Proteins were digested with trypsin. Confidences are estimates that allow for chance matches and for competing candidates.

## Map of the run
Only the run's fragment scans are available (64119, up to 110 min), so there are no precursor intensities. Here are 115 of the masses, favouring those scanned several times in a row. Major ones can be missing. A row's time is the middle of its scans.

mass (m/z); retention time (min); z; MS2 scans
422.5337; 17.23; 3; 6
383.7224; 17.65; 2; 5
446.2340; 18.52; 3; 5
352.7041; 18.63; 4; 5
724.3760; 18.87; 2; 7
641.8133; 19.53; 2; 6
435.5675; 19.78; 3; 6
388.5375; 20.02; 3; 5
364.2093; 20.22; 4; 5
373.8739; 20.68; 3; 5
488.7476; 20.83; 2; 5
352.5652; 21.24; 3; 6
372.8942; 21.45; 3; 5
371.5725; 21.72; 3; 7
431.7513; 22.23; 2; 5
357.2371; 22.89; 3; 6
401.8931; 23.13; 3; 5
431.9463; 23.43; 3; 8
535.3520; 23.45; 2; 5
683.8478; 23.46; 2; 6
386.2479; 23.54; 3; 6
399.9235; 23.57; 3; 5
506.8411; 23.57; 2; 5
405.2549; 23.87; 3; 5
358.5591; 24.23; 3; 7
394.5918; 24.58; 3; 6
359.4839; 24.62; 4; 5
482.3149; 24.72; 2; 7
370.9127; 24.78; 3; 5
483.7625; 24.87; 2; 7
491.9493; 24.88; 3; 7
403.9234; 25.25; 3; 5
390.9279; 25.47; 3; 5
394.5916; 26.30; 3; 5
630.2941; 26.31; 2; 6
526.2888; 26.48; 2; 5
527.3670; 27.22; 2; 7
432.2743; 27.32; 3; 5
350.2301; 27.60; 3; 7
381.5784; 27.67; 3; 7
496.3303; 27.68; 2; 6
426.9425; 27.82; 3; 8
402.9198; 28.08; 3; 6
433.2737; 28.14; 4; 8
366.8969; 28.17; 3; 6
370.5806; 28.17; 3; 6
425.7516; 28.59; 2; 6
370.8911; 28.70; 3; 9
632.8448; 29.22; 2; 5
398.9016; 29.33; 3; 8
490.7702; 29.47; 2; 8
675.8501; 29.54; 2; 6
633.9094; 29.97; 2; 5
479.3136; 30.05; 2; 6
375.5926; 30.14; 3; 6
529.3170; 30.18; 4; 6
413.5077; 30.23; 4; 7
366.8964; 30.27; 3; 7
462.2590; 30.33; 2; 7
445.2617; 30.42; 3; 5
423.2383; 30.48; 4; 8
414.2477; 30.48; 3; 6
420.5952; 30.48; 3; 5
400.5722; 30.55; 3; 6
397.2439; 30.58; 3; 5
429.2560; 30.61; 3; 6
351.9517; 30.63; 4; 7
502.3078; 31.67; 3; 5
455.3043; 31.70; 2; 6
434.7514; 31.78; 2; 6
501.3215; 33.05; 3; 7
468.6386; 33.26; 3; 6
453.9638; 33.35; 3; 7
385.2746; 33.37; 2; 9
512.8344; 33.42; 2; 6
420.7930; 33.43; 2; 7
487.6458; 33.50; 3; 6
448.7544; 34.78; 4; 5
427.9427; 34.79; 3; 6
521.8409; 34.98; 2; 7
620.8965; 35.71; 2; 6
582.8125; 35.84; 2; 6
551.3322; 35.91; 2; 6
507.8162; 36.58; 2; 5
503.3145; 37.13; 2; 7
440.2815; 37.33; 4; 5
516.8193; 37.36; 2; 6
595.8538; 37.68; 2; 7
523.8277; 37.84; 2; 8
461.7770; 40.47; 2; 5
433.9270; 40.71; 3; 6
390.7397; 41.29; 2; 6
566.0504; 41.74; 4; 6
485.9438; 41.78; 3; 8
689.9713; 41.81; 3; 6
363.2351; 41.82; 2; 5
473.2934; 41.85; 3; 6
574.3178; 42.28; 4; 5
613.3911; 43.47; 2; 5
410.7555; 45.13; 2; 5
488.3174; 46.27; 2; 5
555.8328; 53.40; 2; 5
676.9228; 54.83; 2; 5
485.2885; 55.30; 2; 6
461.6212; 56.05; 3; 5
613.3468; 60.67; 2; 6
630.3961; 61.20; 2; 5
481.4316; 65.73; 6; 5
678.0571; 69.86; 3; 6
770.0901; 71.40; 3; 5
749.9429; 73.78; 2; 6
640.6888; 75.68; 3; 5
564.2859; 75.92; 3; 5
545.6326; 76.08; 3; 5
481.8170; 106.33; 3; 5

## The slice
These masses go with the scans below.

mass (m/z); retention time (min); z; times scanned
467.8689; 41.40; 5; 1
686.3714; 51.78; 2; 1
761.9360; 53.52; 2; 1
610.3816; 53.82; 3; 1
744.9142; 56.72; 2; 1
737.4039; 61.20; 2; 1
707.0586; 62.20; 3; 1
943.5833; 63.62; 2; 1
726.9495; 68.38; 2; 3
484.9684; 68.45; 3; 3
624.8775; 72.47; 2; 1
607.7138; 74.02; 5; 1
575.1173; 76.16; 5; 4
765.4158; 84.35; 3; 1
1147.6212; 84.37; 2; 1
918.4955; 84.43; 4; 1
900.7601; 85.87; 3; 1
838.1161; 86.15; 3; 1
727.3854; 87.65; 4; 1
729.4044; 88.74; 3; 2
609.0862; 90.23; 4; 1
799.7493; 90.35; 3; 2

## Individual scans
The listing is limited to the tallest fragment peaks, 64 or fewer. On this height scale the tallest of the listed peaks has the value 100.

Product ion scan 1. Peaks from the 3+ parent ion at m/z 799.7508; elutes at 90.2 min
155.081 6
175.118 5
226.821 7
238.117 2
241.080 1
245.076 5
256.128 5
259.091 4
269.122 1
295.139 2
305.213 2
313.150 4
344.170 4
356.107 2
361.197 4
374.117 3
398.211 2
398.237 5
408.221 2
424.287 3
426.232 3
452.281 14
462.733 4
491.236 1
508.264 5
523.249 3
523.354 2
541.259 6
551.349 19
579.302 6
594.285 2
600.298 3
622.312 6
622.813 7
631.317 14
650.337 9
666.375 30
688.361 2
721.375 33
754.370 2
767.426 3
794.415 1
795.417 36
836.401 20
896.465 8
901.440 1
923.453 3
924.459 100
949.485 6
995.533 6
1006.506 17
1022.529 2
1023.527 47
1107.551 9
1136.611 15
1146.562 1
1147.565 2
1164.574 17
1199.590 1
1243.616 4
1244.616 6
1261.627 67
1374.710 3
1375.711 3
Putative peptide: (tmtpro)-FVDEEVLPGTGLDAAAFWR (99%)
Assigned peaks:
924.459  b5
1261.627  y12
1023.527  b6
795.417  b4
721.375  y6
666.375  b3
836.401  y7
551.349  b2
1164.574  y11
1006.506  y9
1136.611  b7
452.281  b1
631.317  y12^2
1107.551  y10
650.337  y5
896.465  a5
622.813  y12-H2O^2 13C
541.259  PGTGLD internal
622.312  y12-H2O^2
995.533  a6
949.485  y8
579.302  y4
155.081  PG internal
1244.616  y12-H2O 13C
256.128  PGT internal
508.264  y3
175.118  y1
245.076  DE internal
1243.616  y12-H2O
313.150  PGTG internal
344.170  y2-NH3
361.197  y2
259.091  EE internal
426.232  PGTGL internal
1375.711  y13 13C
374.117  DEE internal
424.287  a1
1374.710  y13
767.426  a4
356.107  DEE-H2O internal
305.213  cleaved tag
238.117  PGT-H2O internal
523.354  a2
1147.565  y11-H2O 13C
491.236  y3-NH3
241.080  EE-H2O internal
1146.562  y11-H2O

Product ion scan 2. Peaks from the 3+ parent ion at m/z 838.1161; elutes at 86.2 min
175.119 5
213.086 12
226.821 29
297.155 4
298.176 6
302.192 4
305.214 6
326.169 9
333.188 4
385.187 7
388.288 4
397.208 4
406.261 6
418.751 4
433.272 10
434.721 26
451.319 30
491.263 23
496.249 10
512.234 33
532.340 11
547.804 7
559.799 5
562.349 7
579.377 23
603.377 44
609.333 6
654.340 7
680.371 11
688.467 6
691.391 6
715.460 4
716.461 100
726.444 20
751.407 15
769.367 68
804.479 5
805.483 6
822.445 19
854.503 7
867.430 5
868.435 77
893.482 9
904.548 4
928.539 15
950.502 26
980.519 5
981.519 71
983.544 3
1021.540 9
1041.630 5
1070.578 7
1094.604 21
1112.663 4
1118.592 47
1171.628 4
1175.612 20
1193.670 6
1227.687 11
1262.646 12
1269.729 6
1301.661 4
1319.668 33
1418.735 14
Putative peptide: (tmtpro)-DAYDVLIVGSGPAGAAAAIYSAR (99%)
Assigned peaks:
868.435  b5
981.519  b6
769.367  b4
1118.592  y12
1319.668  y15
950.502  y10
1094.604  b7
1175.612  y13
822.445  y8
751.407  y7
1418.735  y16
1262.646  y14
680.371  y6
496.249  y4
893.482  y9
1021.540  y11
654.340  b3
609.333  y5
1193.670  b8
305.214  cleaved tag
559.799  y12^2
175.119  y1
333.188  y3
1301.661  y15-H2O
297.155  PAGA internal
Probable second peptide in the scan: (tmtpro)-QVAIPDIADLTSEQFQK(tmtpro), 3+, precursor 837.80. Ions: y1 451.319, b2 532.340, y2 579.377, b3 603.377, b4 716.461, y3 726.444, y4 854.503, b6 928.539, y5 983.544, b7 1041.630, y6 1070.578, b8 1112.663, y7 1171.628, b9 1227.687

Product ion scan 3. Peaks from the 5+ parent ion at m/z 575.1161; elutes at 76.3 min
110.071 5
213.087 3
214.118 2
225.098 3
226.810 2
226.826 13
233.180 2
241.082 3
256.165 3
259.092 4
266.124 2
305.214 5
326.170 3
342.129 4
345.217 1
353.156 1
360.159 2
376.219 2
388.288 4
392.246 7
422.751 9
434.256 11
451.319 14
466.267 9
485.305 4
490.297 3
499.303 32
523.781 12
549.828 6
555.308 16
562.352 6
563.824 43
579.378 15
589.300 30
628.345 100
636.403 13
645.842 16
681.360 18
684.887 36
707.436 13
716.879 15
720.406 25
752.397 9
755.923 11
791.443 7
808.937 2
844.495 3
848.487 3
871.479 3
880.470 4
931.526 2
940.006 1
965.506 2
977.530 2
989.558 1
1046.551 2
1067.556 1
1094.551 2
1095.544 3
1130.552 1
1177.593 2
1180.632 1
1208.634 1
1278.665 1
Putative peptide: (tmtpro)-EMK(tmtpro)EELAAALMDSHQQK(tmtpro) (99%)
Assigned peaks:
628.345  b5^2
563.824  b4^2
684.887  b6^2
499.303  b3^2
589.300  y7^2
720.406  b7^2
681.360  y9^2
645.842  y8^2
555.308  b4-NH3^2
579.378  y2
716.879  y10^2
451.319  y1
707.436  y3
523.781  y6^2
755.923  b8^2
434.256  b1
422.751  y4^2
466.267  y5^2
752.397  y11^2
791.443  b9^2
562.352  y2-NH3
305.214  cleaved tag
110.071  H immonium
259.092  EE internal
490.297  b3-H2O^2
241.082  EE-H2O internal
225.098  SH internal
256.165  LAA internal
844.495  y4
931.526  y5
1046.551  y6
214.118  AAA internal
1177.593  y7
808.937  y12^2
266.124  HQ internal
360.159  LMD internal
353.156  SHQ internal

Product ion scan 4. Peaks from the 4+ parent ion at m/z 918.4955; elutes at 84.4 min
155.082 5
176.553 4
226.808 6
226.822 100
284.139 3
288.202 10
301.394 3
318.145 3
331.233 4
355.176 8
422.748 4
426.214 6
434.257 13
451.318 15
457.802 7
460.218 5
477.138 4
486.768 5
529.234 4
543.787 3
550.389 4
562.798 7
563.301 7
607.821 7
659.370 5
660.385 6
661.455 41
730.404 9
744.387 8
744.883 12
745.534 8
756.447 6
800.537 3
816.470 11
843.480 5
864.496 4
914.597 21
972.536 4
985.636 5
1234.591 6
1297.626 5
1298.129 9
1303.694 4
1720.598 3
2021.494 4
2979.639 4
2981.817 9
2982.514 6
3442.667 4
Putative peptide: (tmtpro)-EPGAALETSAANAGQISPGYAAPWAAPGVPLK(tmtpro) (90%)
Assigned peaks:
661.455  y3
914.597  y6
451.318  y1
434.257  b1
730.404  b5
355.176  APW internal
457.802  y6^2
426.214  AAPW internal
460.218  PGYAA internal
985.636  y7
843.480  b6
659.370  b4
972.536  b7
331.233  y3^2
318.145  PGY internal

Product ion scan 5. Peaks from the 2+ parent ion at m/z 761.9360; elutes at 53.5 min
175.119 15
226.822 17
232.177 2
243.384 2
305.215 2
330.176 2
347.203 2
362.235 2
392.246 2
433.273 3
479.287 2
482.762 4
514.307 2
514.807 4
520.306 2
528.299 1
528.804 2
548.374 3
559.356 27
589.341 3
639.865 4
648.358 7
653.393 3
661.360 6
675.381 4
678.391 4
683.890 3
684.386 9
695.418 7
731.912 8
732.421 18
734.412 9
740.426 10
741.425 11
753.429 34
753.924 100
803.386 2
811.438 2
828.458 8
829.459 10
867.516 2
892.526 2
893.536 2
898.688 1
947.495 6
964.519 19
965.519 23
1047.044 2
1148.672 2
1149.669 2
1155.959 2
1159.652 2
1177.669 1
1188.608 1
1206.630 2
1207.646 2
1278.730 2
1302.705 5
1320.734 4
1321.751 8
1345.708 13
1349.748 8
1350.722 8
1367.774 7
Putative peptide: (tmtpro)-SFRPGDVITAR (99%)
Assigned peaks:
753.429  p-NH3^2
559.356  y5
964.519  b6
175.119  y1
828.458  y8
695.418  b3
947.495  b6-NH3
678.391  b3-NH3
482.762  b6^2
330.176  y3-NH3
392.246  b1
305.215  cleaved tag
347.203  y3
1159.652  b8-NH3
811.438  y8-NH3

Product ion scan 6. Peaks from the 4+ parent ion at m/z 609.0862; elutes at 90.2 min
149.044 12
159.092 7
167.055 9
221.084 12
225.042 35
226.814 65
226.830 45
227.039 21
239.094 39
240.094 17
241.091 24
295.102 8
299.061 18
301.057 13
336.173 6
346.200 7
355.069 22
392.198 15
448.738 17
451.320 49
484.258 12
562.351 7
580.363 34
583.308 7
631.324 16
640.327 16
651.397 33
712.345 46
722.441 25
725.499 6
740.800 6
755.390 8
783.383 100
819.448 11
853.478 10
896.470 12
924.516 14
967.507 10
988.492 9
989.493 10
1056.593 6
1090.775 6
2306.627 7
Putative peptide: (tmtpro)-YDEALAAGTTLVAMAAEK(tmtpro) (99%)
Assigned peaks:
783.383  b4
451.320  y1
712.345  b3
580.363  y2
651.397  y3
722.441  y4
924.516  y6
896.470  b5
967.507  b6
853.478  y5
755.390  a4
562.351  y2-H2O
583.308  b2

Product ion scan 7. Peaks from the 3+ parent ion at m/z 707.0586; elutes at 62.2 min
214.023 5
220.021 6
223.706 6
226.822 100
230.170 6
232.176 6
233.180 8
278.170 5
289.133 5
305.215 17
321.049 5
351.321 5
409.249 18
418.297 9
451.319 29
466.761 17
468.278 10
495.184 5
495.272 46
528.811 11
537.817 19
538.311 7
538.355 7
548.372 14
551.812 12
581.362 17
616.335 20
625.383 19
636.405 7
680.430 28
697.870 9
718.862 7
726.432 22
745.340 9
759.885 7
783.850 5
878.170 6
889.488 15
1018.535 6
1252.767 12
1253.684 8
Putative peptide: not identified

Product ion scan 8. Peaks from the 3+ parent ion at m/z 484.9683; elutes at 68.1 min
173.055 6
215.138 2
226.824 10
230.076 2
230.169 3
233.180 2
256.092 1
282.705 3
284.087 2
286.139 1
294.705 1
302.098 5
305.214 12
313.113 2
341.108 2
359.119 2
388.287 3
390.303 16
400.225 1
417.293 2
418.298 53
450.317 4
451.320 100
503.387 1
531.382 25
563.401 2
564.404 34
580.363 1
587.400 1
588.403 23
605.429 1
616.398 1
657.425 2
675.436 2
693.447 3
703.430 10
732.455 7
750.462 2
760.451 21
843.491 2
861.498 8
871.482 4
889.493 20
Putative peptide: (tmtpro)-ILGN(deam)GELK(tmtpro) (99%)
Assigned peaks:
451.320  y1
418.298  b1
564.404  y2
531.382  b2
588.403  b3
760.451  b5
889.493  b6
390.303  a1
305.214  cleaved tag
703.430  b4
861.498  a6
732.455  y4-H2O
173.055  GN(deam) internal
302.098  N(deam)GE internal
871.482  b6-H2O
693.447  y3
282.705  y2^2
675.436  y3-H2O
359.119  GN(deam)GE internal
284.087  N(deam)GE-H2O internal
750.462  y4
230.076  GN(deam)G internal
286.139  LGN(deam) internal
503.387  a2

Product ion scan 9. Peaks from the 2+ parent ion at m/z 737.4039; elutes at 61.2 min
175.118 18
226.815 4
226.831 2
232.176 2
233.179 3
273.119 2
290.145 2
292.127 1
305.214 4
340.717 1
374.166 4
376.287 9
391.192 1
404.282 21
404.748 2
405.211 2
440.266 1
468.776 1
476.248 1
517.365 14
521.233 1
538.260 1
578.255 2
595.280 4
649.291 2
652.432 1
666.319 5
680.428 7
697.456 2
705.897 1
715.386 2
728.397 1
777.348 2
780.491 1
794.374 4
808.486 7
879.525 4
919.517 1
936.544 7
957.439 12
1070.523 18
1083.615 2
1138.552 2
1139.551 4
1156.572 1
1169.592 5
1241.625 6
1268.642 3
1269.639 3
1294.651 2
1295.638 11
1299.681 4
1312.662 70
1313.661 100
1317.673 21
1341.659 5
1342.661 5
Putative peptide: (tmtpro)-VIYQAGFTDR (99%)
Assigned peaks:
404.282  b1
175.118  y1
1070.523  y9
517.365  b2
957.439  y8
376.287  a1
936.544  b6
680.428  b3
808.486  b4
666.319  y6
305.214  cleaved tag
1299.681  b9
794.374  y7
595.280  y5
879.525  b5
374.166  y3-NH3
777.348  y7-NH3
273.119  y2-NH3
578.255  y5-NH3
1083.615  b7
405.211  IYQ internal
649.291  y6-NH3
290.145  y2
728.397  p-H2O^2
538.260  y4
391.192  y3
521.233  y4-NH3
780.491  a4
919.517  b6-NH3
652.432  a3
476.248  IYQA internal

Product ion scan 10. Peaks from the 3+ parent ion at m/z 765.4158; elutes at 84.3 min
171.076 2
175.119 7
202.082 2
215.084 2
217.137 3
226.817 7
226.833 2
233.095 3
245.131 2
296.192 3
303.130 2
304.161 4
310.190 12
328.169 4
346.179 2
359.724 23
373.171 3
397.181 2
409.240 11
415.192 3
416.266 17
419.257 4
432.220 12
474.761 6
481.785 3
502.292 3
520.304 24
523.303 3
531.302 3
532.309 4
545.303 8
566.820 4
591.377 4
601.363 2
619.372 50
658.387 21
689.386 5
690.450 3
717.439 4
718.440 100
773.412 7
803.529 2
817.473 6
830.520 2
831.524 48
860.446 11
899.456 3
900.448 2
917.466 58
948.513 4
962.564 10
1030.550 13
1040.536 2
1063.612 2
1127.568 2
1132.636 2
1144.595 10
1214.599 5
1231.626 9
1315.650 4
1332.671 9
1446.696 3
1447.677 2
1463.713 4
Putative peptide: (tmtpro)-NTVVIMTSNLGSDLIQER (99%)
Assigned peaks:
718.440  b4
917.466  y8
619.372  b3
831.524  b5
520.304  b2
658.387  y5
1030.550  y9
432.220  y3
860.446  y7
1144.595  y10
962.564  b6
1332.671  y12
1231.626  y11
545.303  y4
175.119  y1
773.412  y6
1214.599  y11-NH3
419.257  b1
591.377  a3
328.169  IMT-H2O internal
1463.713  y13
304.161  y2
1315.650  y12-NH3
690.450  a4
415.192  y3-NH3
373.171  LGSD internal
899.456  y8-H2O
502.292  b2-H2O
233.095  MT internal
217.137  IM-CO internal
1446.696  y13-NH3
601.363  b3-H2O
1127.568  y10-NH3
202.082  SN internal
803.529  a5
303.130  TSN internal
215.084  MT-H2O internal
900.448  y8-NH3
1063.612  b7
245.131  IM internal
346.179  IMT internal
1132.636  b8-H2O

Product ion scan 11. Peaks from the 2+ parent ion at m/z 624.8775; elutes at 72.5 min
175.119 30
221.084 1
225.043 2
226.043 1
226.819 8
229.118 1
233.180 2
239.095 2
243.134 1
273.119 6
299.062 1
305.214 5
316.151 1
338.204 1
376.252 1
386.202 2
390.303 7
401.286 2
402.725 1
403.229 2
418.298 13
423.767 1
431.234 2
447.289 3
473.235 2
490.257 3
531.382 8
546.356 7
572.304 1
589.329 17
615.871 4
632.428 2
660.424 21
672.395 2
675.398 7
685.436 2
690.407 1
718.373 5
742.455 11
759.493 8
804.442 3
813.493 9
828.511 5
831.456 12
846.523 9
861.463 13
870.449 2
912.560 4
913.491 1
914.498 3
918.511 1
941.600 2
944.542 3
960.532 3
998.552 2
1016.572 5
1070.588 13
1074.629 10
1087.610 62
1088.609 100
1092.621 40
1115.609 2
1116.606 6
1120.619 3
Putative peptide: (tmtpro)-ILEVSLDR (99%)
Assigned peaks:
175.119  y1
660.424  b3
589.329  y5
418.298  b1
831.456  y7
1074.629  b7
846.523  b5
531.382  b2
759.493  b4
390.303  a1
273.119  y2-NH3
718.373  y6
828.511  b5-H2O
305.214  cleaved tag
615.871  p-H2O^2
490.257  y4
473.235  y4-NH3
386.202  y3-NH3
941.600  b6-H2O
403.229  y3
632.428  a3
316.151  EVS internal
572.304  y5-NH3

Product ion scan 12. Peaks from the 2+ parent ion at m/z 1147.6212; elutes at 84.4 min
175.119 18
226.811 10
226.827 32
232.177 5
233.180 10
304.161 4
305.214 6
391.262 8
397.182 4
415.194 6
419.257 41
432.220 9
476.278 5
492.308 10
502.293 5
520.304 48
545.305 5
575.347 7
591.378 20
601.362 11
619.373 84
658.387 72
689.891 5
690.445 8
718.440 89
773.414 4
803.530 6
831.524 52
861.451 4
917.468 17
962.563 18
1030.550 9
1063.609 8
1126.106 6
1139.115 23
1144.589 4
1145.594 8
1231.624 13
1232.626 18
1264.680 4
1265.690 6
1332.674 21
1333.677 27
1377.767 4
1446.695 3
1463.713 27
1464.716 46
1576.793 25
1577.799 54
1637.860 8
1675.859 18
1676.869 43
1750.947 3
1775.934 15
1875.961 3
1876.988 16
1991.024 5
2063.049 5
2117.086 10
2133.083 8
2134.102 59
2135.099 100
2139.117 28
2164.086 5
The same neutral mass as scan 10, at another charge and at about the same time. The peaks in common include that scan's y5, y6, y8, y9, y10, y11, y12 and y13.
Putative peptide: (tmtpro)-NTVVIMTSNLGSDLIQER (99%)
Assigned peaks:
718.440  b4
619.373  b3
658.387  y5
831.524  b5
520.304  b2
1464.716  y13 13C
419.257  b1
1463.713  y13
1333.677  y12 13C
1576.793  y14
1139.115  p-NH3^2
1332.674  y12
591.378  a3
962.563  b6
1675.859  y15
175.119  y1
1232.626  y11 13C
917.468  y8
1231.624  y11
601.362  b3-H2O
492.308  a2
1030.550  y9
432.220  y3
690.445  a4
1063.609  b7
391.262  a1
305.214  cleaved tag
803.530  a5
415.194  y3-NH3
545.305  y4
502.293  b2-H2O
773.414  y6
304.161  y2
1144.589  y10
1377.767  b10
1264.680  b9
1446.695  y13-NH3

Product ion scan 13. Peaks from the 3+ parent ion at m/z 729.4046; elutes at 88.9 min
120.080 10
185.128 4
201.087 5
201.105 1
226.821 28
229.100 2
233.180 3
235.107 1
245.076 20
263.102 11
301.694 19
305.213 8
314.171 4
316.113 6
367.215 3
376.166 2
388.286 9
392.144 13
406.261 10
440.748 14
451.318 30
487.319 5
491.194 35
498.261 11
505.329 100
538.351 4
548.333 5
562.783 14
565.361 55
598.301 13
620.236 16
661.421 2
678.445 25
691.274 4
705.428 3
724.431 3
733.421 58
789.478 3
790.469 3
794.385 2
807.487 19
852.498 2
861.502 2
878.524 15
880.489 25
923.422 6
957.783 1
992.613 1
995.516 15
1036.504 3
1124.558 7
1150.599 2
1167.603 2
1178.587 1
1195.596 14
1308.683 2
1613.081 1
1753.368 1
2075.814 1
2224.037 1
Putative peptide: (tmtpro)-TVPMFN(deam)EALAELNK(tmtpro) (99%)
Assigned peaks:
505.329  b2
733.421  b4
565.361  y2
491.194  PMFN(deam) internal
451.318  y1
678.445  y3
880.489  b5
245.076  N(deam)E internal
807.487  y4
620.236  PMFN(deam)E internal
995.516  b6
878.524  y5
1195.596  b8
392.144  FN(deam)E internal
263.102  FN(deam) internal
120.080  F immonium
406.261  b1
305.213  cleaved tag
1124.558  b7
316.113  N(deam)EA internal
548.333  y2-NH3
487.319  b2-H2O
201.087  EA internal
185.128  AL internal
691.274  PMFN(deam)EA internal
314.171  EAL internal
789.478  y4-H2O
705.428  a4
661.421  y3-NH3
1167.603  a8
852.498  a5
376.166  PMF internal
861.502  y5-NH3
229.100  PM internal
1308.683  b9
235.107  FN(deam)-CO internal
201.105  PM-CO internal

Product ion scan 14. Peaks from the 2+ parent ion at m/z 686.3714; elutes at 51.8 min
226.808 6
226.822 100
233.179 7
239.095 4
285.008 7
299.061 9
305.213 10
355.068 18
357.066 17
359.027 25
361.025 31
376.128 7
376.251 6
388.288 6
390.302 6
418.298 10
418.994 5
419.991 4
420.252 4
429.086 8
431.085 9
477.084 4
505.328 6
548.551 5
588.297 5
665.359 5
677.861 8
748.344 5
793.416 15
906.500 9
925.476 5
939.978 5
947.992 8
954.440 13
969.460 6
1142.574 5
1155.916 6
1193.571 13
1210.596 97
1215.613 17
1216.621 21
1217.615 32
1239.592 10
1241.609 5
Putative peptide: (tmtpro)-LSC(cam)QLYQR (90%)
Assigned peaks:
793.416  b4
954.440  y7
418.298  b1
305.213  cleaved tag
906.500  b5
677.861  p-NH3^2
390.302  a1
505.328  b2
665.359  b3

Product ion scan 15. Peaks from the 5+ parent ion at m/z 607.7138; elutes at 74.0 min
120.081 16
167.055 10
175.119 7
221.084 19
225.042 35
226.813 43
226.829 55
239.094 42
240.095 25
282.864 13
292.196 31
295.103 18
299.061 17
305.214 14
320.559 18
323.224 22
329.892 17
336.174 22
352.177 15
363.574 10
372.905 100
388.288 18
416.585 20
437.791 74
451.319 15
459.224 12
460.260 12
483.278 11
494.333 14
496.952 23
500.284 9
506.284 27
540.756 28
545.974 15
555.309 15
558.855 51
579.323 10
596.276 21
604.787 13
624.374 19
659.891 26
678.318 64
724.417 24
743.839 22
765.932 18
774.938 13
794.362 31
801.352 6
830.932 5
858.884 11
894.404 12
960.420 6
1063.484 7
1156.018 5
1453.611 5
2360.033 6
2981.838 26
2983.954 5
Putative peptide: (tmtpro)-HK(tmtpro)IEMAETMFQYVDQDRER (99%)
Assigned peaks:
372.905  b4^3
437.791  b2^2
678.318  y10^2
558.855  b4^2
794.362  y12^2
292.196  b2^3
540.756  y8^2
659.891  b6^2
724.417  b7^2
743.839  y11^2
596.276  y9-NH3^2
416.585  b5^3
624.374  b5^2
765.932  b8-H2O^2
329.892  b3^3
120.081  F immonium
352.177  y5^2
305.214  cleaved tag
494.333  b3^2
774.938  b8^2
604.787  y9^2
459.224  y7^2
460.260  y3
894.404  y14^2
483.278  b7^3
858.884  y13^2
1063.484  y8-NH3
175.119  y1
801.352  y6-NH3

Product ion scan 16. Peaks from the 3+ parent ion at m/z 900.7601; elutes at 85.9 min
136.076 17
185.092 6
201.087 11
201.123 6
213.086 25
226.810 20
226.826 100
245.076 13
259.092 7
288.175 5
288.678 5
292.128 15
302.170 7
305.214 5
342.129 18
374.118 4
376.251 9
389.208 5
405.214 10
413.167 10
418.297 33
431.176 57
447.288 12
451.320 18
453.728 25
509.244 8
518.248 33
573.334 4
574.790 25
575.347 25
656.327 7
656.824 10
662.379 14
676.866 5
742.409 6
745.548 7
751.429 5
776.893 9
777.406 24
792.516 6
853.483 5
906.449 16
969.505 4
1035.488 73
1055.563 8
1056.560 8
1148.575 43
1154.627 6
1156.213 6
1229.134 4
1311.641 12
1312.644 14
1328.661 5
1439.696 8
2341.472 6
Putative peptide: (tmtpro)-AAQSDEELYQIITDTEGTPDEA (99%)
Assigned peaks:
1035.488  b7
431.176  y4
1148.575  b8
575.347  b3
777.406  b5
342.129  PDE internal
136.076  Y immonium
906.449  b6
662.379  b4
1312.644  b9 13C
447.288  b2
1311.641  b9
201.087  y2-H2O
405.214  LYQ internal
413.167  y4-H2O
376.251  b1
1439.696  b10
305.214  cleaved tag
374.118  DEE internal

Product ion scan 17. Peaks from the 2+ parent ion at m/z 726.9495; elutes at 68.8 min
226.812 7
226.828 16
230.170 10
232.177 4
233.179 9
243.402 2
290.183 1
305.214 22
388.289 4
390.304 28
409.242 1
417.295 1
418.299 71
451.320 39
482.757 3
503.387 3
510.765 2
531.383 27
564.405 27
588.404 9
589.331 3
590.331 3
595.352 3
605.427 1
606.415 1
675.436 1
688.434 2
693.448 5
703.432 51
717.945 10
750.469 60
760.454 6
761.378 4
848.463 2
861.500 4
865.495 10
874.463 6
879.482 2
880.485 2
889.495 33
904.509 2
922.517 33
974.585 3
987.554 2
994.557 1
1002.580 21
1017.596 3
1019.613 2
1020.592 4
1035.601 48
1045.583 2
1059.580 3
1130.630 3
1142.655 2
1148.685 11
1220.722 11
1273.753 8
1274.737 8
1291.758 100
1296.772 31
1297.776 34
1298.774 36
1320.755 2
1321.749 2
The same neutral mass as scan 8, in a different charge state. The peaks in common include that scan's b3, b4, b5, b6, y1, y2, y3 and y4.
Putative peptide: (tmtpro)-ILGN(deam)GELK(tmtpro) (99%)
Assigned peaks:
418.299  b1
750.469  y4
703.432  b4
1035.601  y7
451.320  y1
922.517  y6
889.495  b6
390.304  a1
531.383  b2
564.405  y2
305.214  cleaved tag
1002.580  b7
717.945  p-H2O^2
865.495  y5
588.404  b3
760.454  b5
693.448  y3
861.500  a6
974.585  a7
503.387  a2
1017.596  y7-H2O
848.463  y5-NH3
904.509  y6-H2O
675.436  y3-H2O

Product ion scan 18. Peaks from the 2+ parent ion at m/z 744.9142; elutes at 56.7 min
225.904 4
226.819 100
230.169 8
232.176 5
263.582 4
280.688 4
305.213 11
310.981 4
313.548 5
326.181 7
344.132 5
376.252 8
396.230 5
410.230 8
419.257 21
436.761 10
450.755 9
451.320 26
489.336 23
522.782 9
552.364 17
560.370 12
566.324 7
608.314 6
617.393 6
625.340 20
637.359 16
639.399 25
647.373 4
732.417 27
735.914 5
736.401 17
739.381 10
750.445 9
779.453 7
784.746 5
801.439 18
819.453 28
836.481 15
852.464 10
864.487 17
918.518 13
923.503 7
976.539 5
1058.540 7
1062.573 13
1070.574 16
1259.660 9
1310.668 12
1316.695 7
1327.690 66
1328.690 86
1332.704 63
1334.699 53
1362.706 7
Putative peptide: (tmtpro)-NFALNPAGGPAR (90%)
Assigned peaks:
419.257  b1
625.340  y7
736.401  p-NH3^2
864.487  b5
637.359  b3
1070.574  y11
305.213  cleaved tag
852.464  y9
739.381  y8
750.445  b4
566.324  b2
326.181  y3-NH3
923.503  y10
608.314  y7-NH3
735.914  p-H2O^2

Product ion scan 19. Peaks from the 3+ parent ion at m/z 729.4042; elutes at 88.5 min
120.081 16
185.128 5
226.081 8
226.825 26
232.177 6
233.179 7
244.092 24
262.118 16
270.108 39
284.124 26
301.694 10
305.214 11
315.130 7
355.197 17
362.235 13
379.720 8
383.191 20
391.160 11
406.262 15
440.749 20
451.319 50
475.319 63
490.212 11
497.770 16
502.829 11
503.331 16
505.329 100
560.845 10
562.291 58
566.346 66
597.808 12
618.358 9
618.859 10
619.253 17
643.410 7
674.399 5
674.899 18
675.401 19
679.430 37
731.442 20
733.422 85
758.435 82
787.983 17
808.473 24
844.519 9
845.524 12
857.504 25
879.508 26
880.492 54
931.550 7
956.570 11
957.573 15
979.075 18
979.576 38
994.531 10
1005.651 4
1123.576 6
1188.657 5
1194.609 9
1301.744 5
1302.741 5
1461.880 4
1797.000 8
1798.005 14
The same precursor as scan 13 and at about the same time. A modification may sit on another residue here, which would move the fragments between the two sites. Recurring here: scan 13's b1, b2, b4, b5 and y1.
Putative peptide: (tmtpro)-TVPMFNEALAELN(deam)K(tmtpro) (99%)
Assigned peaks:
505.329  b2
733.422  b4
566.346  y2
880.492  b5
451.319  y1
679.430  y3
879.508  y5
808.473  y4
619.253  PMFNE internal
120.081  F immonium
406.262  b1
305.214  cleaved tag
391.160  FNE internal
490.212  PMFN internal
994.531  b6
1194.609  b8
315.130  NEA internal
1123.576  b7

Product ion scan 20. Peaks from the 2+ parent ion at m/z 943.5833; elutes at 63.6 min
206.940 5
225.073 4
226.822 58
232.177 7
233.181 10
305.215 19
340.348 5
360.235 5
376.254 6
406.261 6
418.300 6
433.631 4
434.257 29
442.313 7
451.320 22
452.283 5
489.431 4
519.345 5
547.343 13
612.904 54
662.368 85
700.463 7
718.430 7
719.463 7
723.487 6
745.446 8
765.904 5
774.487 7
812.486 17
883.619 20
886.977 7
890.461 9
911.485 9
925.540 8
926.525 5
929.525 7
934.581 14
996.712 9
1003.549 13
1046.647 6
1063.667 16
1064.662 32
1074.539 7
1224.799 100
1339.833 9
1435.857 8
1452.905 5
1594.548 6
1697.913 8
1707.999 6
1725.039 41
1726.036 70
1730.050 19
Putative peptide: (tmtpro)-ELDPMIK(tmtpro)K(tmtpro) (50%); alternatively (tmtpro)-ELDPMLK(tmtpro)K(tmtpro) (50%)
The I/L forms fit the peaks equally well.
Assigned peaks (top candidate):
1224.799  y5
662.368  b3
612.904  y5^2
434.257  b1
451.320  y1
883.619  y2
305.215  cleaved tag
934.581  p-H2O^2
1003.549  b6
547.343  b2
890.461  b5
996.712  y3
1339.833  y6
1435.857  b7
774.487  PMIK(tmtpro) internal
718.430  b7^2
406.261  a1
519.345  a2
1452.905  y7

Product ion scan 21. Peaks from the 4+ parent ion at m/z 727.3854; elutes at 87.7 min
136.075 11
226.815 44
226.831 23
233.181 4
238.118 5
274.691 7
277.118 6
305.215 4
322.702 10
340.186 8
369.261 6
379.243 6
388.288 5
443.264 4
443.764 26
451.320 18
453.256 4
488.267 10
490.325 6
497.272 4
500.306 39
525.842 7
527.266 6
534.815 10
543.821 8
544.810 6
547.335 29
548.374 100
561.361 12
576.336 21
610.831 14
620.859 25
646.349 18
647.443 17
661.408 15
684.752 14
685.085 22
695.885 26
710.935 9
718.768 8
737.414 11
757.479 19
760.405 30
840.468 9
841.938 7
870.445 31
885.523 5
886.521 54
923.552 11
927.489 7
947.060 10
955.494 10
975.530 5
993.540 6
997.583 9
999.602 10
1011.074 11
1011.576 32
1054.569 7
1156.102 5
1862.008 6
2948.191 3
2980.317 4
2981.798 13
Putative peptide: (tmtpro)-DRFLSAPEAVEYGLVDSILTHRN (99%)
Assigned peaks:
870.445  b13^2
760.405  b11^2
695.885  b10^2
576.336  b2
646.349  b9^2
610.831  b8^2
136.075  Y immonium
955.494  y8
840.468  y7
1054.569  y9
841.938  b12^2
527.266  y4
305.215  cleaved tag
453.256  b5-H2O^2

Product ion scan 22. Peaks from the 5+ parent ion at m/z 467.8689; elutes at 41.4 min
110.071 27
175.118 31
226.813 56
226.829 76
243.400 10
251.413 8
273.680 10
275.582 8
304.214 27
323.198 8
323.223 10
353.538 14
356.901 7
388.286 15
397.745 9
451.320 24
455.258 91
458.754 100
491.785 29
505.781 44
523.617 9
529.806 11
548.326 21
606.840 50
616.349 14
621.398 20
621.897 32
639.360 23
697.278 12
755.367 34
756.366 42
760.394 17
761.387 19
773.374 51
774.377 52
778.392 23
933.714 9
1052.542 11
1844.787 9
Putative peptide: (tmtpro)-RIYGDTIPGHQADK(tmtpro)R (99%)
Assigned peaks:
455.258  b5^2
606.840  y8^2
505.781  b6^2
175.118  y1
110.071  H immonium
304.214  y2^2
639.360  b9^2
353.538  y6^3
529.806  y6^2
397.745  b4^2

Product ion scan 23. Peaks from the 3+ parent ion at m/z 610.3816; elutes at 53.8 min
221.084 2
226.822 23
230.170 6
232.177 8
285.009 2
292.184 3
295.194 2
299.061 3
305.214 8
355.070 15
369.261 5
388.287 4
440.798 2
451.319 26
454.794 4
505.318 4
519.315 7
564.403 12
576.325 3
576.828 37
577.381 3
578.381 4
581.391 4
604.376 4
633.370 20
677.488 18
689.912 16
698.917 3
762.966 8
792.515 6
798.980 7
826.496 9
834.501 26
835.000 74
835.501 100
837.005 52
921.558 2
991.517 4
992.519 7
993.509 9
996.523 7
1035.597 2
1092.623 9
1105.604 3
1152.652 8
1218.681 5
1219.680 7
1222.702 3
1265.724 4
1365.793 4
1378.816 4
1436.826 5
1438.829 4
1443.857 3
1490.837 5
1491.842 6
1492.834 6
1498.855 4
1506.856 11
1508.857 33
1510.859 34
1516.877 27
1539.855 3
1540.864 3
Putative peptide: (tmtpro)-K(tmtpro)GNEDLLK(tmtpro) (99%)
Assigned peaks:
576.828  b5^2
451.319  y1
633.370  b6^2
677.488  y3
689.912  b7^2
564.403  y2
1092.623  y7
1152.652  b5
305.214  cleaved tag
519.315  b4^2
792.515  y4
369.261  b1^2
454.794  b3^2
604.376  p-H2O^3
1265.724  b6
1378.816  b7
921.558  y5
1035.597  y6

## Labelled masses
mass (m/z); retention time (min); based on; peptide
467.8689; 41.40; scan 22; (tmtpro)-RIYGDTIPGHQADK(tmtpro)R
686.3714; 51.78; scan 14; (tmtpro)-LSC(cam)QLYQR
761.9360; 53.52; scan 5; (tmtpro)-SFRPGDVITAR
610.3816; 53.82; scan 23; (tmtpro)-K(tmtpro)GNEDLLK(tmtpro)
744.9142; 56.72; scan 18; (tmtpro)-NFALNPAGGPAR
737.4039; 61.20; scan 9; (tmtpro)-VIYQAGFTDR
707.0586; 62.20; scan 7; no label
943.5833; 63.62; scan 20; (tmtpro)-ELDPMIK(tmtpro)K(tmtpro) (I or L uncertain)
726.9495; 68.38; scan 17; (tmtpro)-ILGN(deam)GELK(tmtpro)
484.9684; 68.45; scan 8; (tmtpro)-ILGN(deam)GELK(tmtpro)
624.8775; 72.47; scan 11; (tmtpro)-ILEVSLDR
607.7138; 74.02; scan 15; (tmtpro)-HK(tmtpro)IEMAETMFQYVDQDRER
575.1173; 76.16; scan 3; (tmtpro)-EMK(tmtpro)EELAAALMDSHQQK(tmtpro)
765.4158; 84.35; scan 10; (tmtpro)-NTVVIMTSNLGSDLIQER
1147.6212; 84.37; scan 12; (tmtpro)-NTVVIMTSNLGSDLIQER
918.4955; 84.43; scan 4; (tmtpro)-EPGAALETSAANAGQISPGYAAPWAAPGVPLK(tmtpro)
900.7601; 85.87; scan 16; (tmtpro)-AAQSDEELYQIITDTEGTPDEA
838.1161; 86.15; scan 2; (tmtpro)-DAYDVLIVGSGPAGAAAAIYSAR
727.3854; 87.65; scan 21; (tmtpro)-DRFLSAPEAVEYGLVDSILTHRN
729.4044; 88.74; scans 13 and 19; (tmtpro)-TVPMFNEALAELN(deam)K(tmtpro)
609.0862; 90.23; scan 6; (tmtpro)-YDEALAAGTTLVAMAAEK(tmtpro)
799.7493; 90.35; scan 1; (tmtpro)-FVDEEVLPGTGLDAAAFWR